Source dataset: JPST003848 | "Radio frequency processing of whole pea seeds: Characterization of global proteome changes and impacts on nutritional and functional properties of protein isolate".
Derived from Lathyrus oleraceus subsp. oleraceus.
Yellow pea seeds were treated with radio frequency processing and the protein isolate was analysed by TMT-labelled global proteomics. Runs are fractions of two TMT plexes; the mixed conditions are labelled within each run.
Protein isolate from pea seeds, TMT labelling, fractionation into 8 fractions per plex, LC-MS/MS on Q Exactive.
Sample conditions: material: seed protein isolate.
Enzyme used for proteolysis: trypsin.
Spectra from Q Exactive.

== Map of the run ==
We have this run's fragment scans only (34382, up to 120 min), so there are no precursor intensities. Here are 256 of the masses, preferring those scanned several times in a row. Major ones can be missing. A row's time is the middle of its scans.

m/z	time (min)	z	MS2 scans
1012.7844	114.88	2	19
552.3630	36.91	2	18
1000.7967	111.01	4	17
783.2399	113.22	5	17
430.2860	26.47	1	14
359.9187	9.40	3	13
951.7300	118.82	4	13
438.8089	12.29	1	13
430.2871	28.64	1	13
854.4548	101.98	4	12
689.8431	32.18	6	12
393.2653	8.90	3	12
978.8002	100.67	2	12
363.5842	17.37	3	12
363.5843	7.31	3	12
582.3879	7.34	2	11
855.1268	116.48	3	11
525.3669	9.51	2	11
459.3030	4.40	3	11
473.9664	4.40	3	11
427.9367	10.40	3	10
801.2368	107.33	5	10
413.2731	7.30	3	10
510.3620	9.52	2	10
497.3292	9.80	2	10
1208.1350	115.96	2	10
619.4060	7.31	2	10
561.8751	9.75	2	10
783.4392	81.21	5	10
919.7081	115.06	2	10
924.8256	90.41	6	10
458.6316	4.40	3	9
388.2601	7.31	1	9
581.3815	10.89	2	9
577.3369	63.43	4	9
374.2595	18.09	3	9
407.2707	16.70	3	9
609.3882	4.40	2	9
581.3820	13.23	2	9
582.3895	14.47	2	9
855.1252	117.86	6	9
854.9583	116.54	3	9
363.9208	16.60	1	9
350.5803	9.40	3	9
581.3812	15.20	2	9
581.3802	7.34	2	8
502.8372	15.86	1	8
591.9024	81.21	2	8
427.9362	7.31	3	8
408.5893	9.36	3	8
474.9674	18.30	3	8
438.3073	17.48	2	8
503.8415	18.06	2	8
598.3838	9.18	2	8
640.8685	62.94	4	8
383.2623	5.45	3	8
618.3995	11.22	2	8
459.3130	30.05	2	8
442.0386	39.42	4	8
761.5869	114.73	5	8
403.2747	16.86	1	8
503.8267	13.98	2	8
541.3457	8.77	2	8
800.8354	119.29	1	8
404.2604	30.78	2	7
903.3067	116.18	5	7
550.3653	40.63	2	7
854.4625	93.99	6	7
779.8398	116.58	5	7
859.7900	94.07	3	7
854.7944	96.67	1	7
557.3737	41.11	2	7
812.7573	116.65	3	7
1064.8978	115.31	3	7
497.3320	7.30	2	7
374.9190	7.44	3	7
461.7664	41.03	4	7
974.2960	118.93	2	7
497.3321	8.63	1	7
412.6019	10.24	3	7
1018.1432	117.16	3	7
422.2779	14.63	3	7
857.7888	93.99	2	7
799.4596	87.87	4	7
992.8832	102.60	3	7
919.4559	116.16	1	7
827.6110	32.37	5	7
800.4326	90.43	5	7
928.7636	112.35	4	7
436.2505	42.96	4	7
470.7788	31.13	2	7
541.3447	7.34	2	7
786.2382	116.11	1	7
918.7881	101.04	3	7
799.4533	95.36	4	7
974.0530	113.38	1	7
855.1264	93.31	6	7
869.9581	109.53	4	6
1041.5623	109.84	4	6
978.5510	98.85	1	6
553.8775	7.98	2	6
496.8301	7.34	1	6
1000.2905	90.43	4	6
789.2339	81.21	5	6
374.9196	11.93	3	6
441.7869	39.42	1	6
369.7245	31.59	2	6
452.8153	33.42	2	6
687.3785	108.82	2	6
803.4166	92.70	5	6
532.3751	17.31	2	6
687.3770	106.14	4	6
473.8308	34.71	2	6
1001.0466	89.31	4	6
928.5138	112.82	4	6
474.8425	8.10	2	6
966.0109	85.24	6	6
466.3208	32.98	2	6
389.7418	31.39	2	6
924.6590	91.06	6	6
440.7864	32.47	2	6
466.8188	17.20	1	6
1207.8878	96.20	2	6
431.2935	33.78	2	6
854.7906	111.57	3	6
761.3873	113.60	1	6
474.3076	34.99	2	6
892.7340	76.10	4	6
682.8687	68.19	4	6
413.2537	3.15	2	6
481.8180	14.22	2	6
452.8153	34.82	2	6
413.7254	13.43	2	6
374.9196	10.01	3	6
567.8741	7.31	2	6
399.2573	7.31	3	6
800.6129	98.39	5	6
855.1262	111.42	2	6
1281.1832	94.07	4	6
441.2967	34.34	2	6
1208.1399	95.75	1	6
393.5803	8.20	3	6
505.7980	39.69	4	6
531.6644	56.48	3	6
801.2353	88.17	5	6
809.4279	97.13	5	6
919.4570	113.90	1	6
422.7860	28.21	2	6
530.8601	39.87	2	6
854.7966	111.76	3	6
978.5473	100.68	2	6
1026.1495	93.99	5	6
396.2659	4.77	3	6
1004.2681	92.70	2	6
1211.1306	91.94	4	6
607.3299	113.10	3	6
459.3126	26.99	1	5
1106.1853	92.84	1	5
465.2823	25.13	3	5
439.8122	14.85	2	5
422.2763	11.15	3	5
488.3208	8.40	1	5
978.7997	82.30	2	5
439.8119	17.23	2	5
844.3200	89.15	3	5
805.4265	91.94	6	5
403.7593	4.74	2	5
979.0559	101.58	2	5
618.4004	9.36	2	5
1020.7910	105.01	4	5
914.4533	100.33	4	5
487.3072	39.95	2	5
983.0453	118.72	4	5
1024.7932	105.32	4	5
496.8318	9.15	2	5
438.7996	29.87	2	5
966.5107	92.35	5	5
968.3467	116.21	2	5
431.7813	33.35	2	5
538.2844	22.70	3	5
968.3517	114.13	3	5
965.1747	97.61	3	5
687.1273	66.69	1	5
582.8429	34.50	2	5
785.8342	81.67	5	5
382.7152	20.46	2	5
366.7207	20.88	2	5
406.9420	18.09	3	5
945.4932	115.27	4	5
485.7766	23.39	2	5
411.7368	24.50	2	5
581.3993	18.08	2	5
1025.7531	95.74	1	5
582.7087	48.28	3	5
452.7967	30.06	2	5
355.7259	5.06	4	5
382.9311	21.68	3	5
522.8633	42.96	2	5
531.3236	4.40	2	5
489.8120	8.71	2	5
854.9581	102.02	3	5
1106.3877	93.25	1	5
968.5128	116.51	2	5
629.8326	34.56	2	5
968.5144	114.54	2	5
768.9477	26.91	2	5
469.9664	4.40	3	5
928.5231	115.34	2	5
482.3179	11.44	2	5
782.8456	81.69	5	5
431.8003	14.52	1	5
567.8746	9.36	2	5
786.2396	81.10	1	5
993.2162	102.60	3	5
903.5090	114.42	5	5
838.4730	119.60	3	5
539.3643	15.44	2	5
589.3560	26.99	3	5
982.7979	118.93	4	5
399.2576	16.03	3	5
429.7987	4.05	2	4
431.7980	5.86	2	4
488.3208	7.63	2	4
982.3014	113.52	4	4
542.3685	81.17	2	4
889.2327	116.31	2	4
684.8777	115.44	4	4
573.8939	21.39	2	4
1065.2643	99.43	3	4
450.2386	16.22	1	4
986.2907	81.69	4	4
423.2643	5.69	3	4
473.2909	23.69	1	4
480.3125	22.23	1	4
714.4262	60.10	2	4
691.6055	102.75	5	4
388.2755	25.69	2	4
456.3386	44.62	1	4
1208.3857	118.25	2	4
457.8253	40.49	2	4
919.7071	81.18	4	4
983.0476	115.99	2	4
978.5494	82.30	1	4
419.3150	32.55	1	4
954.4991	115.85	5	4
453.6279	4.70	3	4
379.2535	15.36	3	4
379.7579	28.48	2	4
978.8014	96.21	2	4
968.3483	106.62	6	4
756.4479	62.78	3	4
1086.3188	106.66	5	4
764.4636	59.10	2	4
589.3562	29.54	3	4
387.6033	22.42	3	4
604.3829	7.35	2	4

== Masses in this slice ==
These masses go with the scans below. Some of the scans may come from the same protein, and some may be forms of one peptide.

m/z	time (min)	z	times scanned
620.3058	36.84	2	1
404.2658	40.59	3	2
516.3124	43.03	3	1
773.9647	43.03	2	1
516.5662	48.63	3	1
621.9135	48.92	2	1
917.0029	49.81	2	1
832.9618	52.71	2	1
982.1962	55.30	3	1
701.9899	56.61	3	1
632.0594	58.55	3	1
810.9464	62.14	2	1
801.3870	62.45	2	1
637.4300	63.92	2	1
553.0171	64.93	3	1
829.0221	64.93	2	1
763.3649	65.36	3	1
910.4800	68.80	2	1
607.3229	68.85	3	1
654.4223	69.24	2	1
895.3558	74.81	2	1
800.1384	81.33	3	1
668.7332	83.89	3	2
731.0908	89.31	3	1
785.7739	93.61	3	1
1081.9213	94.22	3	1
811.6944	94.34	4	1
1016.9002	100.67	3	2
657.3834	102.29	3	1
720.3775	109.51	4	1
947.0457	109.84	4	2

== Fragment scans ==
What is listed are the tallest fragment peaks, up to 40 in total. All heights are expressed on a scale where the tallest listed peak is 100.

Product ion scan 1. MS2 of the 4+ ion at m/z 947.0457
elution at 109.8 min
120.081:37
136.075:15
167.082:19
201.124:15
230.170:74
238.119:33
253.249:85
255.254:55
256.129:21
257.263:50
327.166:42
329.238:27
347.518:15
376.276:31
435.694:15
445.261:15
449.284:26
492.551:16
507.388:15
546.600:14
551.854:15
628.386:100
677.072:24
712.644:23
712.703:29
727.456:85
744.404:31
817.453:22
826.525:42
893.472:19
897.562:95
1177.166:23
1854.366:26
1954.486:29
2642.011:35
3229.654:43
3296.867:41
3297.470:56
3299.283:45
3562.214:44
Putative IDs: {"[TMT6plex]-VALDVVAPSAALPPFGAVQEMDK[TMT6plex]VIGEVFK[TMT6plex]": "60%", "none of these": "40%"}
Identified fragments:
* 120.081 = imm F
* 230.170 = intact tag
* 238.119 = int(APS-18)
* 256.129 = int(APS)
* 327.166 = int(APSA)
* 329.238 = b1
* 376.276 = y1
* 628.386 = b4
* 727.456 = b5
* 826.525 = b6
* 897.562 = b7

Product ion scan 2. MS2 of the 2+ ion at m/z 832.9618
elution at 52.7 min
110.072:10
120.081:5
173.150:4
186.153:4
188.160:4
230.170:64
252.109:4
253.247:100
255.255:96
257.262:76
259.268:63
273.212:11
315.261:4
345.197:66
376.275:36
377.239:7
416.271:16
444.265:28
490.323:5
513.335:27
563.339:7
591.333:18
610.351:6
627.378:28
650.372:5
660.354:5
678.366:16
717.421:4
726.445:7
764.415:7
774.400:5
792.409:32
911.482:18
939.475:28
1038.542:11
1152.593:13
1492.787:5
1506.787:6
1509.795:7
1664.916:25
Putative IDs: {"[TMT6plex]-DVFSNFVNHK[TMT6plex]": "99%"}
Identified fragments:
* 110.072 = imm H
* 120.081 = imm F
* 230.170 = intact tag
* 252.109 = int(NH)
* 345.197 = b1
* 376.275 = y1
* 416.271 = a2
* 444.265 = b2
* 513.335 = y2
* 563.339 = a3
* 591.333 = b3
* 610.351 = y3-17
* 627.378 = y3
* 650.372 = a4
* 660.354 = b4-18
* 678.366 = b4
* 726.445 = y4
* 764.415 = a5
* 774.400 = b5-18
* 792.409 = b5
* 911.482 = a6
* 939.475 = b6
* 1038.542 = b7
* 1152.593 = b8
* 1664.916 = p

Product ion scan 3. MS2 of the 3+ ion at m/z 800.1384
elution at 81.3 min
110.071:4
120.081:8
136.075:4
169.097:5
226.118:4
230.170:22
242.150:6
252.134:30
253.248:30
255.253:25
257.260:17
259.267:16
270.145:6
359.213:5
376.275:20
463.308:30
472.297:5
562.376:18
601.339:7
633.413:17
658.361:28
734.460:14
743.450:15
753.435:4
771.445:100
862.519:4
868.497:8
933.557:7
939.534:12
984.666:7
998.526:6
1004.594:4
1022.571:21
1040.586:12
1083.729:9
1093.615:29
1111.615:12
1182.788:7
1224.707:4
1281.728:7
Putative IDs: {"[TMT6plex]-EIEGLPATALGLAAQTAVSK[TMT6plex]": "99%"}
Identified fragments:
* 169.097 = int(PA)
* 230.170 = intact tag
* 242.150 = int(ALG)
* 252.134 = int(PAT-18)
* 270.145 = int(PAT)
* 359.213 = b1
* 376.275 = y1
* 463.308 = y2
* 472.297 = b2
* 562.376 = y3
* 601.339 = b3
* 633.413 = y4
* 658.361 = b4
* 734.460 = y5
* 743.450 = a5
* 753.435 = b5-18
* 771.445 = b5
* 862.519 = y6
* 868.497 = b6
* 933.557 = y7
* 939.534 = b7
* 1004.594 = y8
* 1022.571 = b8-18
* 1040.586 = b8
* 1093.615 = b9-18
* 1111.615 = b9
* 1224.707 = b10
* 1281.728 = b11

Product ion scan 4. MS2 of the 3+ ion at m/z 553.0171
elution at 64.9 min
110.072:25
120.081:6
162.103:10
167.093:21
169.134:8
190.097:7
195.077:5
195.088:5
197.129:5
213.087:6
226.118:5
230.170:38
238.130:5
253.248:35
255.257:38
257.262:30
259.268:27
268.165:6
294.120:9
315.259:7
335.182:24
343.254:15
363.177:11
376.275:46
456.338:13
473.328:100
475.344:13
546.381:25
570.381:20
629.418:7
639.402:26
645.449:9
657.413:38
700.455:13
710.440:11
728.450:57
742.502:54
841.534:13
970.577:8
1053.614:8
Putative IDs: {"[TMT6plex]-ILNSAIETIPK[TMT6plex]": "99%"}
Identified fragments:
* 230.170 = intact tag
* 315.259 = a1
* 343.254 = b1
* 376.275 = y1
* 456.338 = b2
* 473.328 = y2
* 570.381 = b3
* 629.418 = a4
* 639.402 = b4-18
* 657.413 = b4
* 700.455 = a5
* 710.440 = b5-18
* 728.450 = b5
* 841.534 = b6
* 970.577 = b7
* 1053.614 = b8-18

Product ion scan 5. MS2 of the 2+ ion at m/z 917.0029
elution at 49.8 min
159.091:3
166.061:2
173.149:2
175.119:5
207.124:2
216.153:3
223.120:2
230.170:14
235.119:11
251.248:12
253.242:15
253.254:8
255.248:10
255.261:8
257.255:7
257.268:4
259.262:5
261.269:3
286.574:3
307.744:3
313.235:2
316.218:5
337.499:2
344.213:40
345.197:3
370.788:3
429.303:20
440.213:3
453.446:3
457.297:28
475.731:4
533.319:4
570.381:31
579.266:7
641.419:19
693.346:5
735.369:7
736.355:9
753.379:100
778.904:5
Putative IDs: {"[TMT6plex]-NILAPGVADPHGTWR": "90%"}
Identified fragments:
* 159.091 = imm W
* 175.119 = y1
* 207.124 = int(PH-28)
* 230.170 = intact tag
* 235.119 = int(PH)
* 316.218 = a1
* 344.213 = b1
* 429.303 = a2
* 440.213 = int(PGVAD)
* 457.297 = b2
* 570.381 = b3
* 579.266 = int(PHGTW)
* 641.419 = b4
* 735.369 = y6-18
* 736.355 = y6-17
* 753.379 = y6

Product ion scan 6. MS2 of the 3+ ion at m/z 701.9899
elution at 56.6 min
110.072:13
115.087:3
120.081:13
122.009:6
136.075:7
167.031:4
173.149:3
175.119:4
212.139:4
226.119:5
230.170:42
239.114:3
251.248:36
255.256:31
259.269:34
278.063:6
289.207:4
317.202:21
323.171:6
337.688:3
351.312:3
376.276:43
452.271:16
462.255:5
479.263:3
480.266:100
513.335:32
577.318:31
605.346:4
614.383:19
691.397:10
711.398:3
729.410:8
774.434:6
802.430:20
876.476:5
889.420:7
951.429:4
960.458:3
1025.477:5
Putative IDs: {"[+229.1629]-SYPPQC[+45.9877]QC[+45.9877]FDTHK[+229.1629]": "90%"}
Identified fragments:
* 110.072 = imm H
* 120.081 = imm F
* 136.075 = imm Y
* 226.119 = int(PQ)
* 230.170 = intact tag
* 239.114 = int(TH)
* 278.063 = int(QC[+45.9877])
* 289.207 = a1
* 317.202 = b1
* 323.171 = int(PPQ)
* 376.276 = y1
* 452.271 = a2
* 462.255 = b2-18
* 480.266 = b2
* 513.335 = y2
* 577.318 = b3
* 614.383 = y3
* 711.398 = y4-18
* 729.410 = y4
* 774.434 = a5
* 802.430 = b5
* 876.476 = y5
* 951.429 = b6
* 1025.477 = y6

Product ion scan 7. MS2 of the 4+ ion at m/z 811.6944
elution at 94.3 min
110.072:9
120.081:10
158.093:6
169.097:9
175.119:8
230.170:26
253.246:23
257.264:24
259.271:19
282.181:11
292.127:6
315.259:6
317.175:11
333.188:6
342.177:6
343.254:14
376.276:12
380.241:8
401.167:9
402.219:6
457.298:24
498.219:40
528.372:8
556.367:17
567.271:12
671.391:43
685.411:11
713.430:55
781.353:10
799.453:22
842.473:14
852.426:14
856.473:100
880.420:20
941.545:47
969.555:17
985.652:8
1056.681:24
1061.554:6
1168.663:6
Putative IDs: {"[TMT6plex]-LNVDQGIPPTSDPWVINNIVEPALLSGR": "90%"}
Identified fragments:
* 158.093 = y1-17
* 169.097 = int(PA)
* 175.119 = y1
* 230.170 = intact tag
* 282.181 = int(PAL)
* 315.259 = a1
* 342.177 = int(INN)
* 343.254 = b1
* 401.167 = int(PTSD)
* 457.298 = b2
* 498.219 = int(PPTSD)
* 528.372 = a3
* 556.367 = b3
* 671.391 = b4
* 713.430 = y7
* 799.453 = b5
* 842.473 = y8
* 856.473 = b6
* 941.545 = y9
* 969.555 = b7
* 1168.663 = y11

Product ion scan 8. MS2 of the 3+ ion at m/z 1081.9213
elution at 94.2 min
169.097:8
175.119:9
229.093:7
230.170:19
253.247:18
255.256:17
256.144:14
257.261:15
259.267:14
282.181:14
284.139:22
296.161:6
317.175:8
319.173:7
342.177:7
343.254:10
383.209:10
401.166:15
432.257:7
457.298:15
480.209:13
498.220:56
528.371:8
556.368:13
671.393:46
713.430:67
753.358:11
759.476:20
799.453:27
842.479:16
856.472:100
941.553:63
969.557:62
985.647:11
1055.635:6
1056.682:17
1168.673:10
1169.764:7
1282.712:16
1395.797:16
The same neutral mass as scan 7, in a different charge state and at about the same time. The peaks in common include scan 7's b4, b5, b6, b7, y1, y7, y8 and y11.
Putative IDs: {"[TMT6plex]-LNVDQGIPPTSDPWVINNIVEPALLSGR": "99%"}
Identified fragments:
* 169.097 = int(PA)
* 175.119 = y1
* 229.093 = int(NN)
* 230.170 = intact tag
* 256.144 = int(PW-28)
* 282.181 = int(PAL)
* 284.139 = int(PW)
* 296.161 = int(PPT)
* 319.173 = y3
* 342.177 = int(INN)
* 343.254 = b1
* 383.209 = int(PWV)
* 401.166 = int(PTSD)
* 432.257 = y4
* 457.298 = b2
* 498.220 = int(PPTSD)
* 528.371 = a3
* 556.368 = b3
* 671.393 = b4
* 713.430 = y7
* 799.453 = b5
* 842.479 = y8
* 856.472 = b6
* 969.557 = b7
* 1168.673 = y11
* 1282.712 = y12
* 1395.797 = y13

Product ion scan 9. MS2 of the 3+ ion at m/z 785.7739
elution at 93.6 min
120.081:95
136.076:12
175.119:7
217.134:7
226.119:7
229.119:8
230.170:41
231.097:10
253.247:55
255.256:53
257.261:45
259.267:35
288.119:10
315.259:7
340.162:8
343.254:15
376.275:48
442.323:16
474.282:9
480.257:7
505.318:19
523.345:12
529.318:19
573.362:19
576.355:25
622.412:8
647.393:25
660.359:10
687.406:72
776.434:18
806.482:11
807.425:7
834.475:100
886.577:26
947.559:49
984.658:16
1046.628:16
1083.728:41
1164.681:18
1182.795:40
Putative IDs: {"[TMT6plex]-LVMNFLVTEGFVEAAEK[TMT6plex]": "99%"}
Identified fragments:
* 120.081 = imm F
* 229.119 = int(VE)
* 230.170 = intact tag
* 231.097 = int(TE)
* 288.119 = int(TEG)
* 315.259 = a1
* 343.254 = b1
* 376.275 = y1
* 442.323 = b2
* 505.318 = y2
* 573.362 = b3
* 576.355 = y3
* 647.393 = y4
* 687.406 = b4
* 776.434 = y5
* 806.482 = a5
* 834.475 = b5
* 947.559 = b6
* 1046.628 = b7

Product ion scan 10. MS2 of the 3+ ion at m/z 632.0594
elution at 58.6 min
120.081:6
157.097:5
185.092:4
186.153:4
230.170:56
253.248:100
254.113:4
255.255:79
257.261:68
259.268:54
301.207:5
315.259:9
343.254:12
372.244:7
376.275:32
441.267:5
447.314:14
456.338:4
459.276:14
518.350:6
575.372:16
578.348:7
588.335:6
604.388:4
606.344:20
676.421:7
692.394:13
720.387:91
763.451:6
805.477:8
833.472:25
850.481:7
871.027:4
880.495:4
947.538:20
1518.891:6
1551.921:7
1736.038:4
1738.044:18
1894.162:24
Putative IDs: {"[TMT6plex]-LLSNK[TMT6plex]FELDK[TMT6plex]": "90%"}
Identified fragments:
* 120.081 = imm F
* 230.170 = intact tag
* 315.259 = a1
* 343.254 = b1
* 376.275 = y1
* 456.338 = b2
* 604.388 = y3
* 880.495 = y5
* 1518.891 = b9
* 1551.921 = y9
* 1894.162 = p
Likely also present: [TMT6plex]-AASFNIIPSSTGAAK[TMT6plex] (3+), giving b2 372.244, y2 447.314, b3 459.276, y3 518.350, y4 575.372, b4 606.344, y5 676.421, b5 720.387, y6 763.451, b6 833.472, y7 850.481, y8 947.538

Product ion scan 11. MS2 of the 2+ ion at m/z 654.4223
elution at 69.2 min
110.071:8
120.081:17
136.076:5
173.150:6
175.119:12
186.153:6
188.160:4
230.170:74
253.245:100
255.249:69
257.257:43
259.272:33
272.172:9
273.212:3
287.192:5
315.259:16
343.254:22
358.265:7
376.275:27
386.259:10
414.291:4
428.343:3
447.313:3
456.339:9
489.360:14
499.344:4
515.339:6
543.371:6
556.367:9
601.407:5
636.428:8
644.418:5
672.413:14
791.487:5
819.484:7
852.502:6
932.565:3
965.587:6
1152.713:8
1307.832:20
Putative IDs: {"[TMT6plex]-ILSEFIK[TMT6plex]": "50%", "[TMT6plex]-ILSEFLK[TMT6plex]": "50%"}
Leucine and isoleucine cannot be told apart here.
Identified fragments (best match):
* 120.081 = imm F
* 230.170 = intact tag
* 315.259 = a1
* 343.254 = b1
* 358.265 = y1-18
* 376.275 = y1
* 428.343 = a2
* 456.339 = b2
* 489.360 = y2
* 543.371 = b3
* 636.428 = y3
* 644.418 = a4
* 672.413 = b4
* 791.487 = a5
* 819.484 = b5
* 852.502 = y5
* 932.565 = b6
* 965.587 = y6
* 1307.832 = p

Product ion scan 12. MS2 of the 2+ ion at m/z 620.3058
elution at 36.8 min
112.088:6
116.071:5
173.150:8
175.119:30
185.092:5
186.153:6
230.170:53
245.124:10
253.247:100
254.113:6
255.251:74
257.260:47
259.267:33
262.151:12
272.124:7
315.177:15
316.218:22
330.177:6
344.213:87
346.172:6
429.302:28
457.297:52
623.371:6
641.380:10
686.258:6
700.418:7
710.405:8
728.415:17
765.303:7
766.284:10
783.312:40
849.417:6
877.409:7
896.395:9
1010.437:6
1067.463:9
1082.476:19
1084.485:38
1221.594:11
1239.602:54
Putative IDs: {"[+229.1629]-NLPSSC[+45.9877]TSR": "90%"}
Identified fragments:
* 112.088 = imm R-17
* 175.119 = y1
* 185.092 = int(PS)
* 230.170 = intact tag
* 245.124 = y2-17
* 254.113 = int(PSS-18)
* 262.151 = y2
* 272.124 = int(PSS)
* 316.218 = a1
* 344.213 = b1
* 346.172 = y3-17
* 429.302 = a2
* 457.297 = b2
* 623.371 = b4-18
* 641.380 = b4
* 686.258 = y6
* 700.418 = a5
* 710.405 = b5-18
* 728.415 = b5
* 765.303 = y7-18
* 766.284 = y7-17
* 783.312 = y7
* 849.417 = a6
* 877.409 = b6
* 896.395 = y8
* 1239.602 = p

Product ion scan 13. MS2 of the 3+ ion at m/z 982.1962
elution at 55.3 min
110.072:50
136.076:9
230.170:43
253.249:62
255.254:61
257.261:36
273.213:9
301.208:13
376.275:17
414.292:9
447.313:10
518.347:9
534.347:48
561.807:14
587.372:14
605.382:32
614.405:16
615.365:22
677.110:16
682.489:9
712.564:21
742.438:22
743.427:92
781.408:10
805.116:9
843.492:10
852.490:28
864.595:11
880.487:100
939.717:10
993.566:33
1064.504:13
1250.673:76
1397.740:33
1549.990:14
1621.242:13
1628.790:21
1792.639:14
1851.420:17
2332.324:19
Putative IDs: {"[TMT6plex]-AVSGAQHIEQFYSQVVQTHASAK[TMT6plex]": "99%"}
Identified fragments:
* 110.072 = imm H
* 136.076 = imm Y
* 230.170 = intact tag
* 273.213 = a1
* 301.208 = b1
* 376.275 = y1
* 447.313 = y2
* 534.347 = y3
* 561.807 = b9^2+
* 587.372 = y4-18
* 605.382 = y4
* 615.365 = b5
* 742.438 = y5
* 743.427 = b6
* 843.492 = y6
* 852.490 = a7
* 880.487 = b7
* 993.566 = b8
* 1250.673 = b10
* 1397.740 = b11

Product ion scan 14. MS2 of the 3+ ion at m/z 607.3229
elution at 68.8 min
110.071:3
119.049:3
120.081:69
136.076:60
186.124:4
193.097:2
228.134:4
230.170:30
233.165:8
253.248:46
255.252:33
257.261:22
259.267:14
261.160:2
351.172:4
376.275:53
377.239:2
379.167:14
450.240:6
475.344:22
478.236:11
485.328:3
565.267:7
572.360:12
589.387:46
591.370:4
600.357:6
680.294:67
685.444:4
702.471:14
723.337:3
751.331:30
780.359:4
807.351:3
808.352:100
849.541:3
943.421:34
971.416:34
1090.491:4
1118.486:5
Putative IDs: {"[+229.1629]-C[+45.9877]VSDAGYFINVK[+229.1629]": "90%"}
Identified fragments:
* 120.081 = imm F
* 136.076 = imm Y
* 228.134 = int(IN)
* 230.170 = intact tag
* 233.165 = int(FI-28)
* 261.160 = int(FI)
* 351.172 = a1
* 376.275 = y1
* 379.167 = b1
* 450.240 = a2
* 475.344 = y2
* 478.236 = b2
* 565.267 = b3
* 572.360 = y3-17
* 589.387 = y3
* 680.294 = b4
* 685.444 = y4-17
* 702.471 = y4
* 723.337 = a5
* 751.331 = b5
* 780.359 = a6
* 808.352 = b6
* 849.541 = y5
* 943.421 = a7
* 971.416 = b7
* 1090.491 = a8
* 1118.486 = b8

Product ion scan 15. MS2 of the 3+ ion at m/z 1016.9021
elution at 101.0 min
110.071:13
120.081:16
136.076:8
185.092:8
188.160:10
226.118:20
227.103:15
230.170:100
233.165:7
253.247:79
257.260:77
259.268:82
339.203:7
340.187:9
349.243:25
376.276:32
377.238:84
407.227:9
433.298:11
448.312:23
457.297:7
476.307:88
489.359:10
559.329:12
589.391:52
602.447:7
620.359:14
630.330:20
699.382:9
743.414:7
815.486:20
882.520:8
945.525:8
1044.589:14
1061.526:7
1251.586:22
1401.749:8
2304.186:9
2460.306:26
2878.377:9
Putative IDs: {"[TMT6plex]-FVIPEISTGIIFTGTPIEIEYTK[TMT6plex], carrying a sodium ion in place of a proton (+21.982 Da) at an undetermined site": "40%", "none of these": "60%"}
Identified fragments:
* 120.081 = imm F
* 136.076 = imm Y
* 230.170 = intact tag
* 340.187 = int(IPE)
* 349.243 = a1
* 376.276 = y1
* 377.238 = b1
* 448.312 = a2
* 476.307 = b2
* 589.391 = b3
* 815.486 = b5
* 882.520 = y5
* 1401.749 = y10
* 2460.306 = y20

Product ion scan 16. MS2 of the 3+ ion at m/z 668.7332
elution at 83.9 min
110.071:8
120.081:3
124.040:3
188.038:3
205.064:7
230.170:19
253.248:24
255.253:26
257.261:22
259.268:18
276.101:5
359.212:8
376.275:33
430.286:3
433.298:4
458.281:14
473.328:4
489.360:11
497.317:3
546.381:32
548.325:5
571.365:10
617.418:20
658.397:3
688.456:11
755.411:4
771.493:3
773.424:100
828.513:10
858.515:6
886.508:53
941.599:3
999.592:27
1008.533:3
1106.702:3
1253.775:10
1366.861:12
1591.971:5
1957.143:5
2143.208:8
Putative IDs: {"[TMT6plex]-EVLSDILLGM[Oxidation]AAGLK[TMT6plex]": "99%"}
Identified fragments:
* 205.064 = int(GM[Oxidation])
* 230.170 = intact tag
* 276.101 = int(GM[Oxidation]A)
* 359.212 = b1
* 376.275 = y1
* 430.286 = a2
* 458.281 = b2
* 489.360 = y2
* 546.381 = y3
* 571.365 = b3
* 617.418 = y4
* 658.397 = b4
* 688.456 = y5
* 755.411 = b5-18
* 771.493 = y6-64
* 773.424 = b5
* 828.513 = y7-64
* 858.515 = a6
* 886.508 = b6
* 941.599 = y8-64
* 999.592 = b7

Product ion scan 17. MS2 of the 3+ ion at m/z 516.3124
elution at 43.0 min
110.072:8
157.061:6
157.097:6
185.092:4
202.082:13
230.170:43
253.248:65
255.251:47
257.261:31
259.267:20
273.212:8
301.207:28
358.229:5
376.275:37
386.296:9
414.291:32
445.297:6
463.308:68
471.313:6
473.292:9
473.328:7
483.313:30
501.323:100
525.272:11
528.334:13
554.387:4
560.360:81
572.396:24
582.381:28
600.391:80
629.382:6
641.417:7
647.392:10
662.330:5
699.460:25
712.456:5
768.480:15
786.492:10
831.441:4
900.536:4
Putative IDs: {"[TMT6plex]-AISVVSNSPSK[TMT6plex]": "99%"}
Identified fragments:
* 157.097 = int(SP-28)
* 185.092 = int(SP)
* 202.082 = int(SN)
* 230.170 = intact tag
* 273.212 = a1
* 301.207 = b1
* 376.275 = y1
* 386.296 = a2
* 414.291 = b2
* 445.297 = y2-18
* 463.308 = y2
* 473.328 = a3
* 483.313 = b3-18
* 501.323 = b3
* 560.360 = y3
* 572.396 = a4
* 582.381 = b4-18
* 600.391 = b4
* 629.382 = y4-18
* 647.392 = y4
* 699.460 = b5
* 768.480 = b6-18
* 786.492 = b6
* 831.441 = y6-17
* 900.536 = b7

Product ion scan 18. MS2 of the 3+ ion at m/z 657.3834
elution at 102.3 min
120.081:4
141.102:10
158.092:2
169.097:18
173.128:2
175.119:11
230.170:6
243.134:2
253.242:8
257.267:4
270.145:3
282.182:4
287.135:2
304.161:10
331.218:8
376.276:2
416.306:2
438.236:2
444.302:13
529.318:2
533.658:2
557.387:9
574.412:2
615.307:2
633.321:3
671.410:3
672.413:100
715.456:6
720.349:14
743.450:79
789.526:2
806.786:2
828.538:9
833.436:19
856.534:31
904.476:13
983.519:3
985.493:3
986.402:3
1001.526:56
Putative IDs: {"[TMT6plex]-TLLDALIPALSSLEER": "99%"}
Identified fragments:
* 141.102 = int(PA-28)
* 158.092 = y1-17
* 169.097 = int(PA)
* 175.119 = y1
* 230.170 = intact tag
* 243.134 = int(LE)
* 282.182 = int(IPA)
* 287.135 = y2-17
* 304.161 = y2
* 331.218 = b1
* 416.306 = a2
* 444.302 = b2
* 557.387 = b3
* 615.307 = y5-18
* 633.321 = y5
* 672.413 = b4
* 715.456 = a5
* 720.349 = y6
* 743.450 = b5
* 828.538 = a6
* 833.436 = y7
* 856.534 = b6
* 904.476 = y8
* 983.519 = y9-18
* 1001.526 = y9

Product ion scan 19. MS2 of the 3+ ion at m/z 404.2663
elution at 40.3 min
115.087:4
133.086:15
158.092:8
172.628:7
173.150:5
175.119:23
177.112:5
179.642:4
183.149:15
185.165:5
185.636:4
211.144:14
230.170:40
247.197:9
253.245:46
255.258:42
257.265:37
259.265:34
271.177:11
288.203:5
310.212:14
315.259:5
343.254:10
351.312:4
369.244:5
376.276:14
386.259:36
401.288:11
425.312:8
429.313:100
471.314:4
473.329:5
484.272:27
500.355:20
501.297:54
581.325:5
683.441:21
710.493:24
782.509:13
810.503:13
Putative IDs: {"[TMT6plex]-RDPIVILR": "99%"}
Identified fragments:
* 158.092 = y1-17
* 175.119 = y1
* 230.170 = intact tag
* 271.177 = y2-17
* 288.203 = y2
* 310.212 = int(PIV)
* 401.288 = y3
* 484.272 = b2-17
* 500.355 = y4
* 501.297 = b2
* 581.325 = b3-17
* 710.493 = y6
* 782.509 = a5
* 810.503 = b5

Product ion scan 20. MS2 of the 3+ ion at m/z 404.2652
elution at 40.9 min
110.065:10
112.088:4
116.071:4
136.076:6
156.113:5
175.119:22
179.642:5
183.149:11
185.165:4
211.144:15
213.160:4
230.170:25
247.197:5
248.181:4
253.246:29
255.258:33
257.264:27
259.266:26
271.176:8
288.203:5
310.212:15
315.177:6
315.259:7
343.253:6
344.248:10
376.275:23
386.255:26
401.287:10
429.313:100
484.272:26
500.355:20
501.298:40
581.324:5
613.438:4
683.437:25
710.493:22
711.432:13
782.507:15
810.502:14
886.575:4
Same precursor as scan 19. Recurring here: that scan's b2, b5, y1, y2, y3, y4 and y6.
Putative IDs: {"[TMT6plex]-RDPIVILR": "99%"}
Identified fragments:
* 112.088 = imm R-17
* 175.119 = y1
* 230.170 = intact tag
* 271.176 = y2-17
* 288.203 = y2
* 310.212 = int(PIV)
* 401.287 = y3
* 484.272 = b2-17
* 500.355 = y4
* 501.298 = b2
* 581.324 = b3-17
* 613.438 = y5
* 683.437 = a4
* 710.493 = y6
* 711.432 = b4
* 782.507 = a5
* 810.502 = b5

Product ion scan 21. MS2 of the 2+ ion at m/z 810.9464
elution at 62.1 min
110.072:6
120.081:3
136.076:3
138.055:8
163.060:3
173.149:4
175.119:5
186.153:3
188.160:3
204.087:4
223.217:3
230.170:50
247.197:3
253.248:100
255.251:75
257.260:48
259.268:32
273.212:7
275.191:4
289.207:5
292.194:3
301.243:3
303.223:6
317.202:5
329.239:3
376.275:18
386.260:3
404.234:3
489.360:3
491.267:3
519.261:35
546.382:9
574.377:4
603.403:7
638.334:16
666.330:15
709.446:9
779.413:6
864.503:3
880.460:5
Putative IDs: {"[TMT6plex]-SSDFLMYGIK[TMT6plex] isolated at M+2": "85%", "none of these": "15%"}
Identified fragments:
* 120.081 = imm F
* 136.076 = imm Y
* 230.170 = intact tag
* 289.207 = a1
* 317.202 = b1
* 376.275 = y1
* 404.234 = b2
* 489.360 = y2
* 491.267 = a3
* 519.261 = b3
* 546.382 = y3
* 638.334 = a4
* 666.330 = b4
* 709.446 = y4
* 779.413 = b5

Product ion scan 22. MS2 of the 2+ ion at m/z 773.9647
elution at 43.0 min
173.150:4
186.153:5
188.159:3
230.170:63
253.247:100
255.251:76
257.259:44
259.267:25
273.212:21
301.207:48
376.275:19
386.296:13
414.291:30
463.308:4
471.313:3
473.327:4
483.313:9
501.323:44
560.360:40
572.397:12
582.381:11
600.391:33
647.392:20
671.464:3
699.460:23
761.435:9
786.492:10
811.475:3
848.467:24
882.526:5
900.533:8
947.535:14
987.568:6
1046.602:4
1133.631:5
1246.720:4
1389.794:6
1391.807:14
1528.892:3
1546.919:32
Same neutral mass as scan 17, in a different charge state and at about the same time. The peaks in common include that scan's b4, b5, b6, b7, y1, y2, y3 and y4.
Putative IDs: {"[TMT6plex]-AISVVSNSPSK[TMT6plex]": "99%"}
Identified fragments:
* 230.170 = intact tag
* 273.212 = a1
* 301.207 = b1
* 376.275 = y1
* 386.296 = a2
* 414.291 = b2
* 463.308 = y2
* 473.327 = a3
* 483.313 = b3-18
* 501.323 = b3
* 560.360 = y3
* 572.397 = a4
* 582.381 = b4-18
* 600.391 = b4
* 647.392 = y4
* 671.464 = a5
* 699.460 = b5
* 761.435 = y5
* 786.492 = b6
* 848.467 = y6
* 882.526 = b7-18
* 900.533 = b7
* 947.535 = y7
* 987.568 = b8
* 1046.602 = y8
* 1133.631 = y9
* 1246.720 = y10
* 1546.919 = p

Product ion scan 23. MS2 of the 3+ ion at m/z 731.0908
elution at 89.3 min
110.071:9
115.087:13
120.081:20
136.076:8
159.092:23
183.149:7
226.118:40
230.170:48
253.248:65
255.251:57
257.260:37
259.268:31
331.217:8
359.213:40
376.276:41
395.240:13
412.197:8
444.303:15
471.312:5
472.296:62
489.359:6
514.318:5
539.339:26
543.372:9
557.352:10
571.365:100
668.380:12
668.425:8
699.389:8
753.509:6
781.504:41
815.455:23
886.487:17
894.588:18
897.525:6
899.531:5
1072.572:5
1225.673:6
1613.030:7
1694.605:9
Putative IDs: {"[TMT6plex]-EIVPIIPQWAFEYK[TMT6plex]": "99%"}
Identified fragments:
* 120.081 = imm F
* 136.076 = imm Y
* 159.092 = imm W
* 226.118 = int(PQ)
* 230.170 = intact tag
* 331.217 = a1
* 359.213 = b1
* 376.276 = y1
* 412.197 = int(PQW)
* 444.303 = a2
* 472.296 = b2
* 539.339 = y2
* 543.372 = a3
* 571.365 = b3
* 668.380 = y3
* 668.425 = b4
* 753.509 = a5
* 781.504 = b5
* 815.455 = y4
* 886.487 = y5
* 894.588 = b6
* 1072.572 = y6

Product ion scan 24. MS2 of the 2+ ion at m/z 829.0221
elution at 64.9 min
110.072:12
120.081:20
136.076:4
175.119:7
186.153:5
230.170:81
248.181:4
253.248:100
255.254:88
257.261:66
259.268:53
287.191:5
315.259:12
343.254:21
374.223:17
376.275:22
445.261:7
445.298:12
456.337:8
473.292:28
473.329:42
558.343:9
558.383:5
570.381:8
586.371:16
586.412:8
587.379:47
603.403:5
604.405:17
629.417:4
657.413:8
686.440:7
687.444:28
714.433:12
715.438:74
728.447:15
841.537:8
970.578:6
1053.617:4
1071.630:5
The same neutral mass as scan 4, in a different charge state and at about the same time. The peaks in common include scan 4's b2, b3, b4, b5, b6, b7, y1 and y2.
Putative IDs: {"[TMT6plex]-ILNSAIETIPK[TMT6plex]": "99%"}
Identified fragments:
* 230.170 = intact tag
* 315.259 = a1
* 343.254 = b1
* 376.275 = y1
* 456.337 = b2
* 473.329 = y2
* 570.381 = b3
* 586.412 = y3
* 629.417 = a4
* 657.413 = b4
* 728.447 = b5
* 841.537 = b6
* 970.578 = b7
* 1053.617 = b8-18
* 1071.630 = b8

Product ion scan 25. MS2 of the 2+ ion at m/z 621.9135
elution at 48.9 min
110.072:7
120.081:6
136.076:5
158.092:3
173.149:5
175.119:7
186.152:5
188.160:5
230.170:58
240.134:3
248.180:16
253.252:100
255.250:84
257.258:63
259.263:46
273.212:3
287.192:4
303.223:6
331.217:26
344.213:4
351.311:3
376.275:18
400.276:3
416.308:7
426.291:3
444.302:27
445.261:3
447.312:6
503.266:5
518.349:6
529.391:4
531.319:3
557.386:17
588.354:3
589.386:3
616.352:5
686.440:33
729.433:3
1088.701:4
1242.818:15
Putative IDs: {"[TMT6plex]-TLLPAAAK[TMT6plex]": "99%"}
Identified fragments:
* 230.170 = intact tag
* 240.134 = int(PAA)
* 303.223 = a1
* 331.217 = b1
* 376.275 = y1
* 416.308 = a2
* 426.291 = b2-18
* 444.302 = b2
* 447.312 = y2
* 518.349 = y3
* 529.391 = a3
* 557.386 = b3
* 589.386 = y4
* 686.440 = y5
* 1242.818 = p

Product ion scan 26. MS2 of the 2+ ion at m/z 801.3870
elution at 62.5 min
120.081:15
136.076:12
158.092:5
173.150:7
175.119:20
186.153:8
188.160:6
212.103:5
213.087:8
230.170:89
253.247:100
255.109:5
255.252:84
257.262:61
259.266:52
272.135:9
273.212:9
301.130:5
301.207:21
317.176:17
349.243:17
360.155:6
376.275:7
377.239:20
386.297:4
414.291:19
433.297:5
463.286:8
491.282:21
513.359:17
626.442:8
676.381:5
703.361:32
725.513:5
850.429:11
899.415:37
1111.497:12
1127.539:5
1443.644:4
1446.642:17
Putative IDs: {"[TMT6plex]-FNPDFYNWNR": "99%"}
Identified fragments:
* 120.081 = imm F
* 136.076 = imm Y
* 158.092 = y1-17
* 175.119 = y1
* 230.170 = intact tag
* 272.135 = y2-17
* 349.243 = a1
* 360.155 = int(PDF)
* 377.239 = b1
* 463.286 = a2
* 491.282 = b2
* 703.361 = b4
* 850.429 = b5
* 899.415 = y6
* 1111.497 = y8
* 1127.539 = b7
Likely also present: [TMT6plex]-AIVIVTVNEGK[TMT6plex] (2+), giving y1 376.275, b2 414.291, y2 433.297, b3 513.359, b4 626.442, y4 676.381, b5 725.513

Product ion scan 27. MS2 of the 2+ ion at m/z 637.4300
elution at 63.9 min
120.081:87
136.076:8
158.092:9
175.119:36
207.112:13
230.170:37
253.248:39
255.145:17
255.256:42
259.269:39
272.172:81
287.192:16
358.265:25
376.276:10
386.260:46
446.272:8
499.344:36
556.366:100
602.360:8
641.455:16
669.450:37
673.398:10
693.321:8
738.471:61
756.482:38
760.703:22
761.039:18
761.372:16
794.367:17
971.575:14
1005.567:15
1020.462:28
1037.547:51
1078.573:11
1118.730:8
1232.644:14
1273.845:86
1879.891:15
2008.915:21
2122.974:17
Putative IDs: {"[TMT6plex]-LTLELVK[TMT6plex]": "60%", "none of these": "40%"}
Identified fragments:
* 230.170 = intact tag
* 358.265 = y1-18
* 376.276 = y1
* 1273.845 = p

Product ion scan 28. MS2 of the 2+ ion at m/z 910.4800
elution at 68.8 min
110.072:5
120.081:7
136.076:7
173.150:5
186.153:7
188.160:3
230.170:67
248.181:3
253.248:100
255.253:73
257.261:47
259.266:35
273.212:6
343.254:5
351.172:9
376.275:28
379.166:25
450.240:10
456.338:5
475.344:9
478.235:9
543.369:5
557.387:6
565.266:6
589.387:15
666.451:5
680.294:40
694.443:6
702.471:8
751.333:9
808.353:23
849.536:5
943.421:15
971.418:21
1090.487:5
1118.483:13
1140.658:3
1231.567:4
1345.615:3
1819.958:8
Same neutral mass as scan 14, in a different charge state and at about the same time. Recurring here: scan 14's b6, b7, b8, y1, y2, y3, y4 and y5.
Putative IDs: {"[+229.1629]-C[+45.9877]VSDAGYFINVK[+229.1629]": "90%"}
Identified fragments:
* 120.081 = imm F
* 136.076 = imm Y
* 230.170 = intact tag
* 351.172 = a1
* 376.275 = y1
* 379.166 = b1
* 450.240 = a2
* 475.344 = y2
* 478.235 = b2
* 565.266 = b3
* 589.387 = y3
* 680.294 = b4
* 702.471 = y4
* 751.333 = b5
* 808.353 = b6
* 849.536 = y5
* 943.421 = a7
* 971.418 = b7
* 1090.487 = a8
* 1118.483 = b8
* 1140.658 = y8
* 1231.567 = b9
* 1345.615 = b10
* 1819.958 = p

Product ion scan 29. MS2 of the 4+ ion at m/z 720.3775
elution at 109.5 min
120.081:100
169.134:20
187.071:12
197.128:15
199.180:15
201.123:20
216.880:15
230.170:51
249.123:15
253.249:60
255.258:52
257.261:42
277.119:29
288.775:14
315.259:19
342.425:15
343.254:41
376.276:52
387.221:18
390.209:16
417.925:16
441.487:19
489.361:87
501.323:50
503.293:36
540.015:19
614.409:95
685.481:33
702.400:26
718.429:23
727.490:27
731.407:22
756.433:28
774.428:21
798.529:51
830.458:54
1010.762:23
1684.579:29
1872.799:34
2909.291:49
Putative IDs: {"[+229.1629]-TVALLAFEDISNC[+45.9877]PVGELLDISQR": "90%"}
Identified fragments:
* 120.081 = imm F
* 230.170 = intact tag
* 390.209 = y3
* 501.323 = b3
* 503.293 = y4
* 614.409 = b4
* 727.490 = b5
* 731.407 = y6
* 798.529 = b6

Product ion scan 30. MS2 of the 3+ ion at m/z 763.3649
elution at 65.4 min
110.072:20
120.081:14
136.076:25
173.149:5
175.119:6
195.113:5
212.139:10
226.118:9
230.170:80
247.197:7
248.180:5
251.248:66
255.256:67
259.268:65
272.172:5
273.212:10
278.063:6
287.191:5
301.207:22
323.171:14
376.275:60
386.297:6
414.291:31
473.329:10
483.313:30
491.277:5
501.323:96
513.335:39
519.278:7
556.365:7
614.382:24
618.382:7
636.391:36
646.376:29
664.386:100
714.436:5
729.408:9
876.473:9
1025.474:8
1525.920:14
Relative to scan 6, the neutral mass is about 184.12 Da heavier. The peaks in common include that scan's y1, y2, y3, y4, y5 and y6. Moved by the same mass: scan 6's b1 to 501.323 (b3 here), b2 to 664.386 (b4 here).
Putative IDs: {"[+229.1629]-ALSYPPQC[+45.9877]QC[+45.9877]FDTHK[+229.1629]": "90%"}
Identified fragments:
* 110.072 = imm H
* 120.081 = imm F
* 136.076 = imm Y
* 195.113 = int(PP)
* 226.118 = int(PQ)
* 230.170 = intact tag
* 273.212 = a1
* 278.063 = int(QC[+45.9877])
* 301.207 = b1
* 323.171 = int(PPQ)
* 376.275 = y1
* 386.297 = a2
* 414.291 = b2
* 473.329 = a3
* 483.313 = b3-18
* 501.323 = b3
* 513.335 = y2
* 614.382 = y3
* 636.391 = a4
* 646.376 = b4-18
* 664.386 = b4
* 729.408 = y4
* 876.473 = y5
* 1025.474 = y6

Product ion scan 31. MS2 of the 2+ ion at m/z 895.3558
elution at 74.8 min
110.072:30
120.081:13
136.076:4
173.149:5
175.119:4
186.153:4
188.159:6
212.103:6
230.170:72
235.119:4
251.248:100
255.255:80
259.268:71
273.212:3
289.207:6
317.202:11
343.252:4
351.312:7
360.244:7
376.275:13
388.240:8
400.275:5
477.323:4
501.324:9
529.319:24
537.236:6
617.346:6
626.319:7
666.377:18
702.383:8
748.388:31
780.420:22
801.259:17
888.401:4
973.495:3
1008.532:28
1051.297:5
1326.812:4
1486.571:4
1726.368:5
Putative IDs: {"[+229.1629]-SAC[+45.9877]C[+45.9877]DTC[+45.9877]LC[+45.9877]TK[+229.1629]": "90%"}
Identified fragments:
* 230.170 = intact tag
* 289.207 = a1
* 317.202 = b1
* 360.244 = a2
* 376.275 = y1
* 388.240 = b2
* 477.323 = y2
* 537.236 = b3
* 626.319 = y3
* 801.259 = b5
* 888.401 = y5
* 1051.297 = b7

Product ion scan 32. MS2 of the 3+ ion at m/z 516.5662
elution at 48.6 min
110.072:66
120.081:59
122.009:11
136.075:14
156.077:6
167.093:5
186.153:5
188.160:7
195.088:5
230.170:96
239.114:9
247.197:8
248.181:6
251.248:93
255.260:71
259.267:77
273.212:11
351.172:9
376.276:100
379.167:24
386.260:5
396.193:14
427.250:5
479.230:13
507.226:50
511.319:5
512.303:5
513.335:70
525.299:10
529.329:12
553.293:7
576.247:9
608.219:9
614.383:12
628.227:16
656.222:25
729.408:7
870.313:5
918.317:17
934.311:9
Putative IDs: no peptide assigned

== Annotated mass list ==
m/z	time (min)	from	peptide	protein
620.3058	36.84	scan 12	[+229.1629]-NLPSSC[+45.9877]TSR	Pectin acetylesterase (A0A9D4XHF5)
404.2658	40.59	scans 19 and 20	[TMT6plex]-RDPIVILR	EF-hand domain-containing protein (A0A9D4VT33)
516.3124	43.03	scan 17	[TMT6plex]-AISVVSNSPSK[TMT6plex]	Pectin acetylesterase (A0A9D4XHF5)
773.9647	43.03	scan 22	[TMT6plex]-AISVVSNSPSK[TMT6plex]	Pectin acetylesterase (A0A9D4XHF5)
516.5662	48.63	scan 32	unlabelled	-
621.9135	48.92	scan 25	[TMT6plex]-TLLPAAAK[TMT6plex]	Pectin acetylesterase (A0A9D4XHF5)
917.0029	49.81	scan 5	[TMT6plex]-NILAPGVADPHGTWR	Pectin acetylesterase (A0A9D4XHF5)
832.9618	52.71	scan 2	[TMT6plex]-DVFSNFVNHK[TMT6plex]	EF-hand domain-containing protein (A0A9D4VT33)
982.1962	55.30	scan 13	[TMT6plex]-AVSGAQHIEQFYSQVVQTHASAK[TMT6plex]	Pectin acetylesterase (A0A9D4XHF5)
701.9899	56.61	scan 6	[+229.1629]-SYPPQC[+45.9877]QC[+45.9877]FDTHK[+229.1629]	TI572
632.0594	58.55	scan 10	[TMT6plex]-LLSNK[TMT6plex]FELDK[TMT6plex]	EF-hand domain-containing protein (A0A9D4VT33)
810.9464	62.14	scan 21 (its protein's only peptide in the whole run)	[TMT6plex]-SSDFLMYGIK[TMT6plex] isolated at M+2	lox1:Ps:7 (rests on one peptide)
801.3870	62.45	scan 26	[TMT6plex]-FNPDFYNWNR	Pectin acetylesterase (A0A9D4XHF5)
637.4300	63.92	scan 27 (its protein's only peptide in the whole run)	[TMT6plex]-LTLELVK[TMT6plex] (uncertain)	Lon protease homolog, mitochondrial (A0A9D4WDI7), if the peptide is right (rests on one peptide)
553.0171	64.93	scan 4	[TMT6plex]-ILNSAIETIPK[TMT6plex]	EF-hand domain-containing protein (A0A9D4VT33)
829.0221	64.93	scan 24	[TMT6plex]-ILNSAIETIPK[TMT6plex]	EF-hand domain-containing protein (A0A9D4VT33)
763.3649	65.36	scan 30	[+229.1629]-ALSYPPQC[+45.9877]QC[+45.9877]FDTHK[+229.1629]	TI572
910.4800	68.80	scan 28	[+229.1629]-C[+45.9877]VSDAGYFINVK[+229.1629]	Pectin acetylesterase (A0A9D4XHF5)
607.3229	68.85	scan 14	[+229.1629]-C[+45.9877]VSDAGYFINVK[+229.1629]	Pectin acetylesterase (A0A9D4XHF5)
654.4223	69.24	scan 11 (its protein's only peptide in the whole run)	[TMT6plex]-ILSEFIK[TMT6plex] (I or L uncertain)	Sister chromatid cohesion protein PDS5 homolog A (A0A9D5GZT4) (rests on one peptide)
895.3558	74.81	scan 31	[+229.1629]-SAC[+45.9877]C[+45.9877]DTC[+45.9877]LC[+45.9877]TK[+229.1629]	TI572 (or a close relative)
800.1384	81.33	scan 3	[TMT6plex]-EIEGLPATALGLAAQTAVSK[TMT6plex]	oligopeptidase A (A0A9D5BCB2)
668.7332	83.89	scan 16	[TMT6plex]-EVLSDILLGM[Oxidation]AAGLK[TMT6plex]	EF-hand domain-containing protein (A0A9D4VT33)
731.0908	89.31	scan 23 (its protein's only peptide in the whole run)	[TMT6plex]-EIVPIIPQWAFEYK[TMT6plex]	E3 ubiquitin-protein ligase listerin (A0A9D4Y8K4) (rests on one peptide)
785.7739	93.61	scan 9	[TMT6plex]-LVMNFLVTEGFVEAAEK[TMT6plex]	Glucose-induced degradation complex subunit (A0A9D5BQH2)
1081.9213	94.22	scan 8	[TMT6plex]-LNVDQGIPPTSDPWVINNIVEPALLSGR	EF-hand domain-containing protein (A0A9D4VT33)
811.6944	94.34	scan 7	[TMT6plex]-LNVDQGIPPTSDPWVINNIVEPALLSGR	EF-hand domain-containing protein (A0A9D4VT33)
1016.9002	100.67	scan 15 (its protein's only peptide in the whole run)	[TMT6plex]-FVIPEISTGIIFTGTPIEIEYTK[TMT6plex], carrying a sodium ion in place of a proton (+21.982 Da) at an undetermined site (only a guess)	Kunitz-type trypsin inhibitor-like 2 protein (A0A9D5GXS4), if the peptide is right (rests on one peptide)
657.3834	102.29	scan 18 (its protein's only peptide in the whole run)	[TMT6plex]-TLLDALIPALSSLEER	3,4-dihydroxy-2-butanone kinase (A0A9D5BK77) (rests on one peptide)
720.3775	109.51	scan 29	[+229.1629]-TVALLAFEDISNC[+45.9877]PVGELLDISQR	Glucose-induced degradation complex subunit (A0A9D5BQH2)
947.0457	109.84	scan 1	[TMT6plex]-VALDVVAPSAALPPFGAVQEMDK[TMT6plex]VIGEVFK[TMT6plex] (uncertain)	EF-hand domain-containing protein (A0A9D4VT33), if the peptide is right

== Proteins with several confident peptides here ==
- Scans 2, 4, 7, 8, 10, 16, 19, 20 and 24: 6 peptides of EF-hand domain-containing protein (KIW84_074077, A0A9D4VT33). These scans cover residues 25-34, 99-121, 165-192 and 242-262 of its 369 residues. Scan 1 may belong here too.
- Scans 5, 12, 13, 14, 17, 22, 25, 26 and 28: 7 peptides of Pectin acetylesterase (KIW84_043262, A0A9D4XHF5). These scans cover residues 110-119, 190-197, 200-243, 277-291 and 318-328 of its 393 residues.
- Scans 6, 30 and 31: 3 peptides of Seed trypsin/chymotrypsin inhibitor TI5-72 (TI572, Q41066). These scans cover residues 48-58 and 83-97 of its 114 residues. 1 of the peptides could also come from a close relative.
- Scans 9 and 29: 2 peptides of Glucose-induced degradation complex subunit (KIW84_015492, A0A9D5BQH2). These scans cover residues 46-62 and 160-183 of its 241 residues.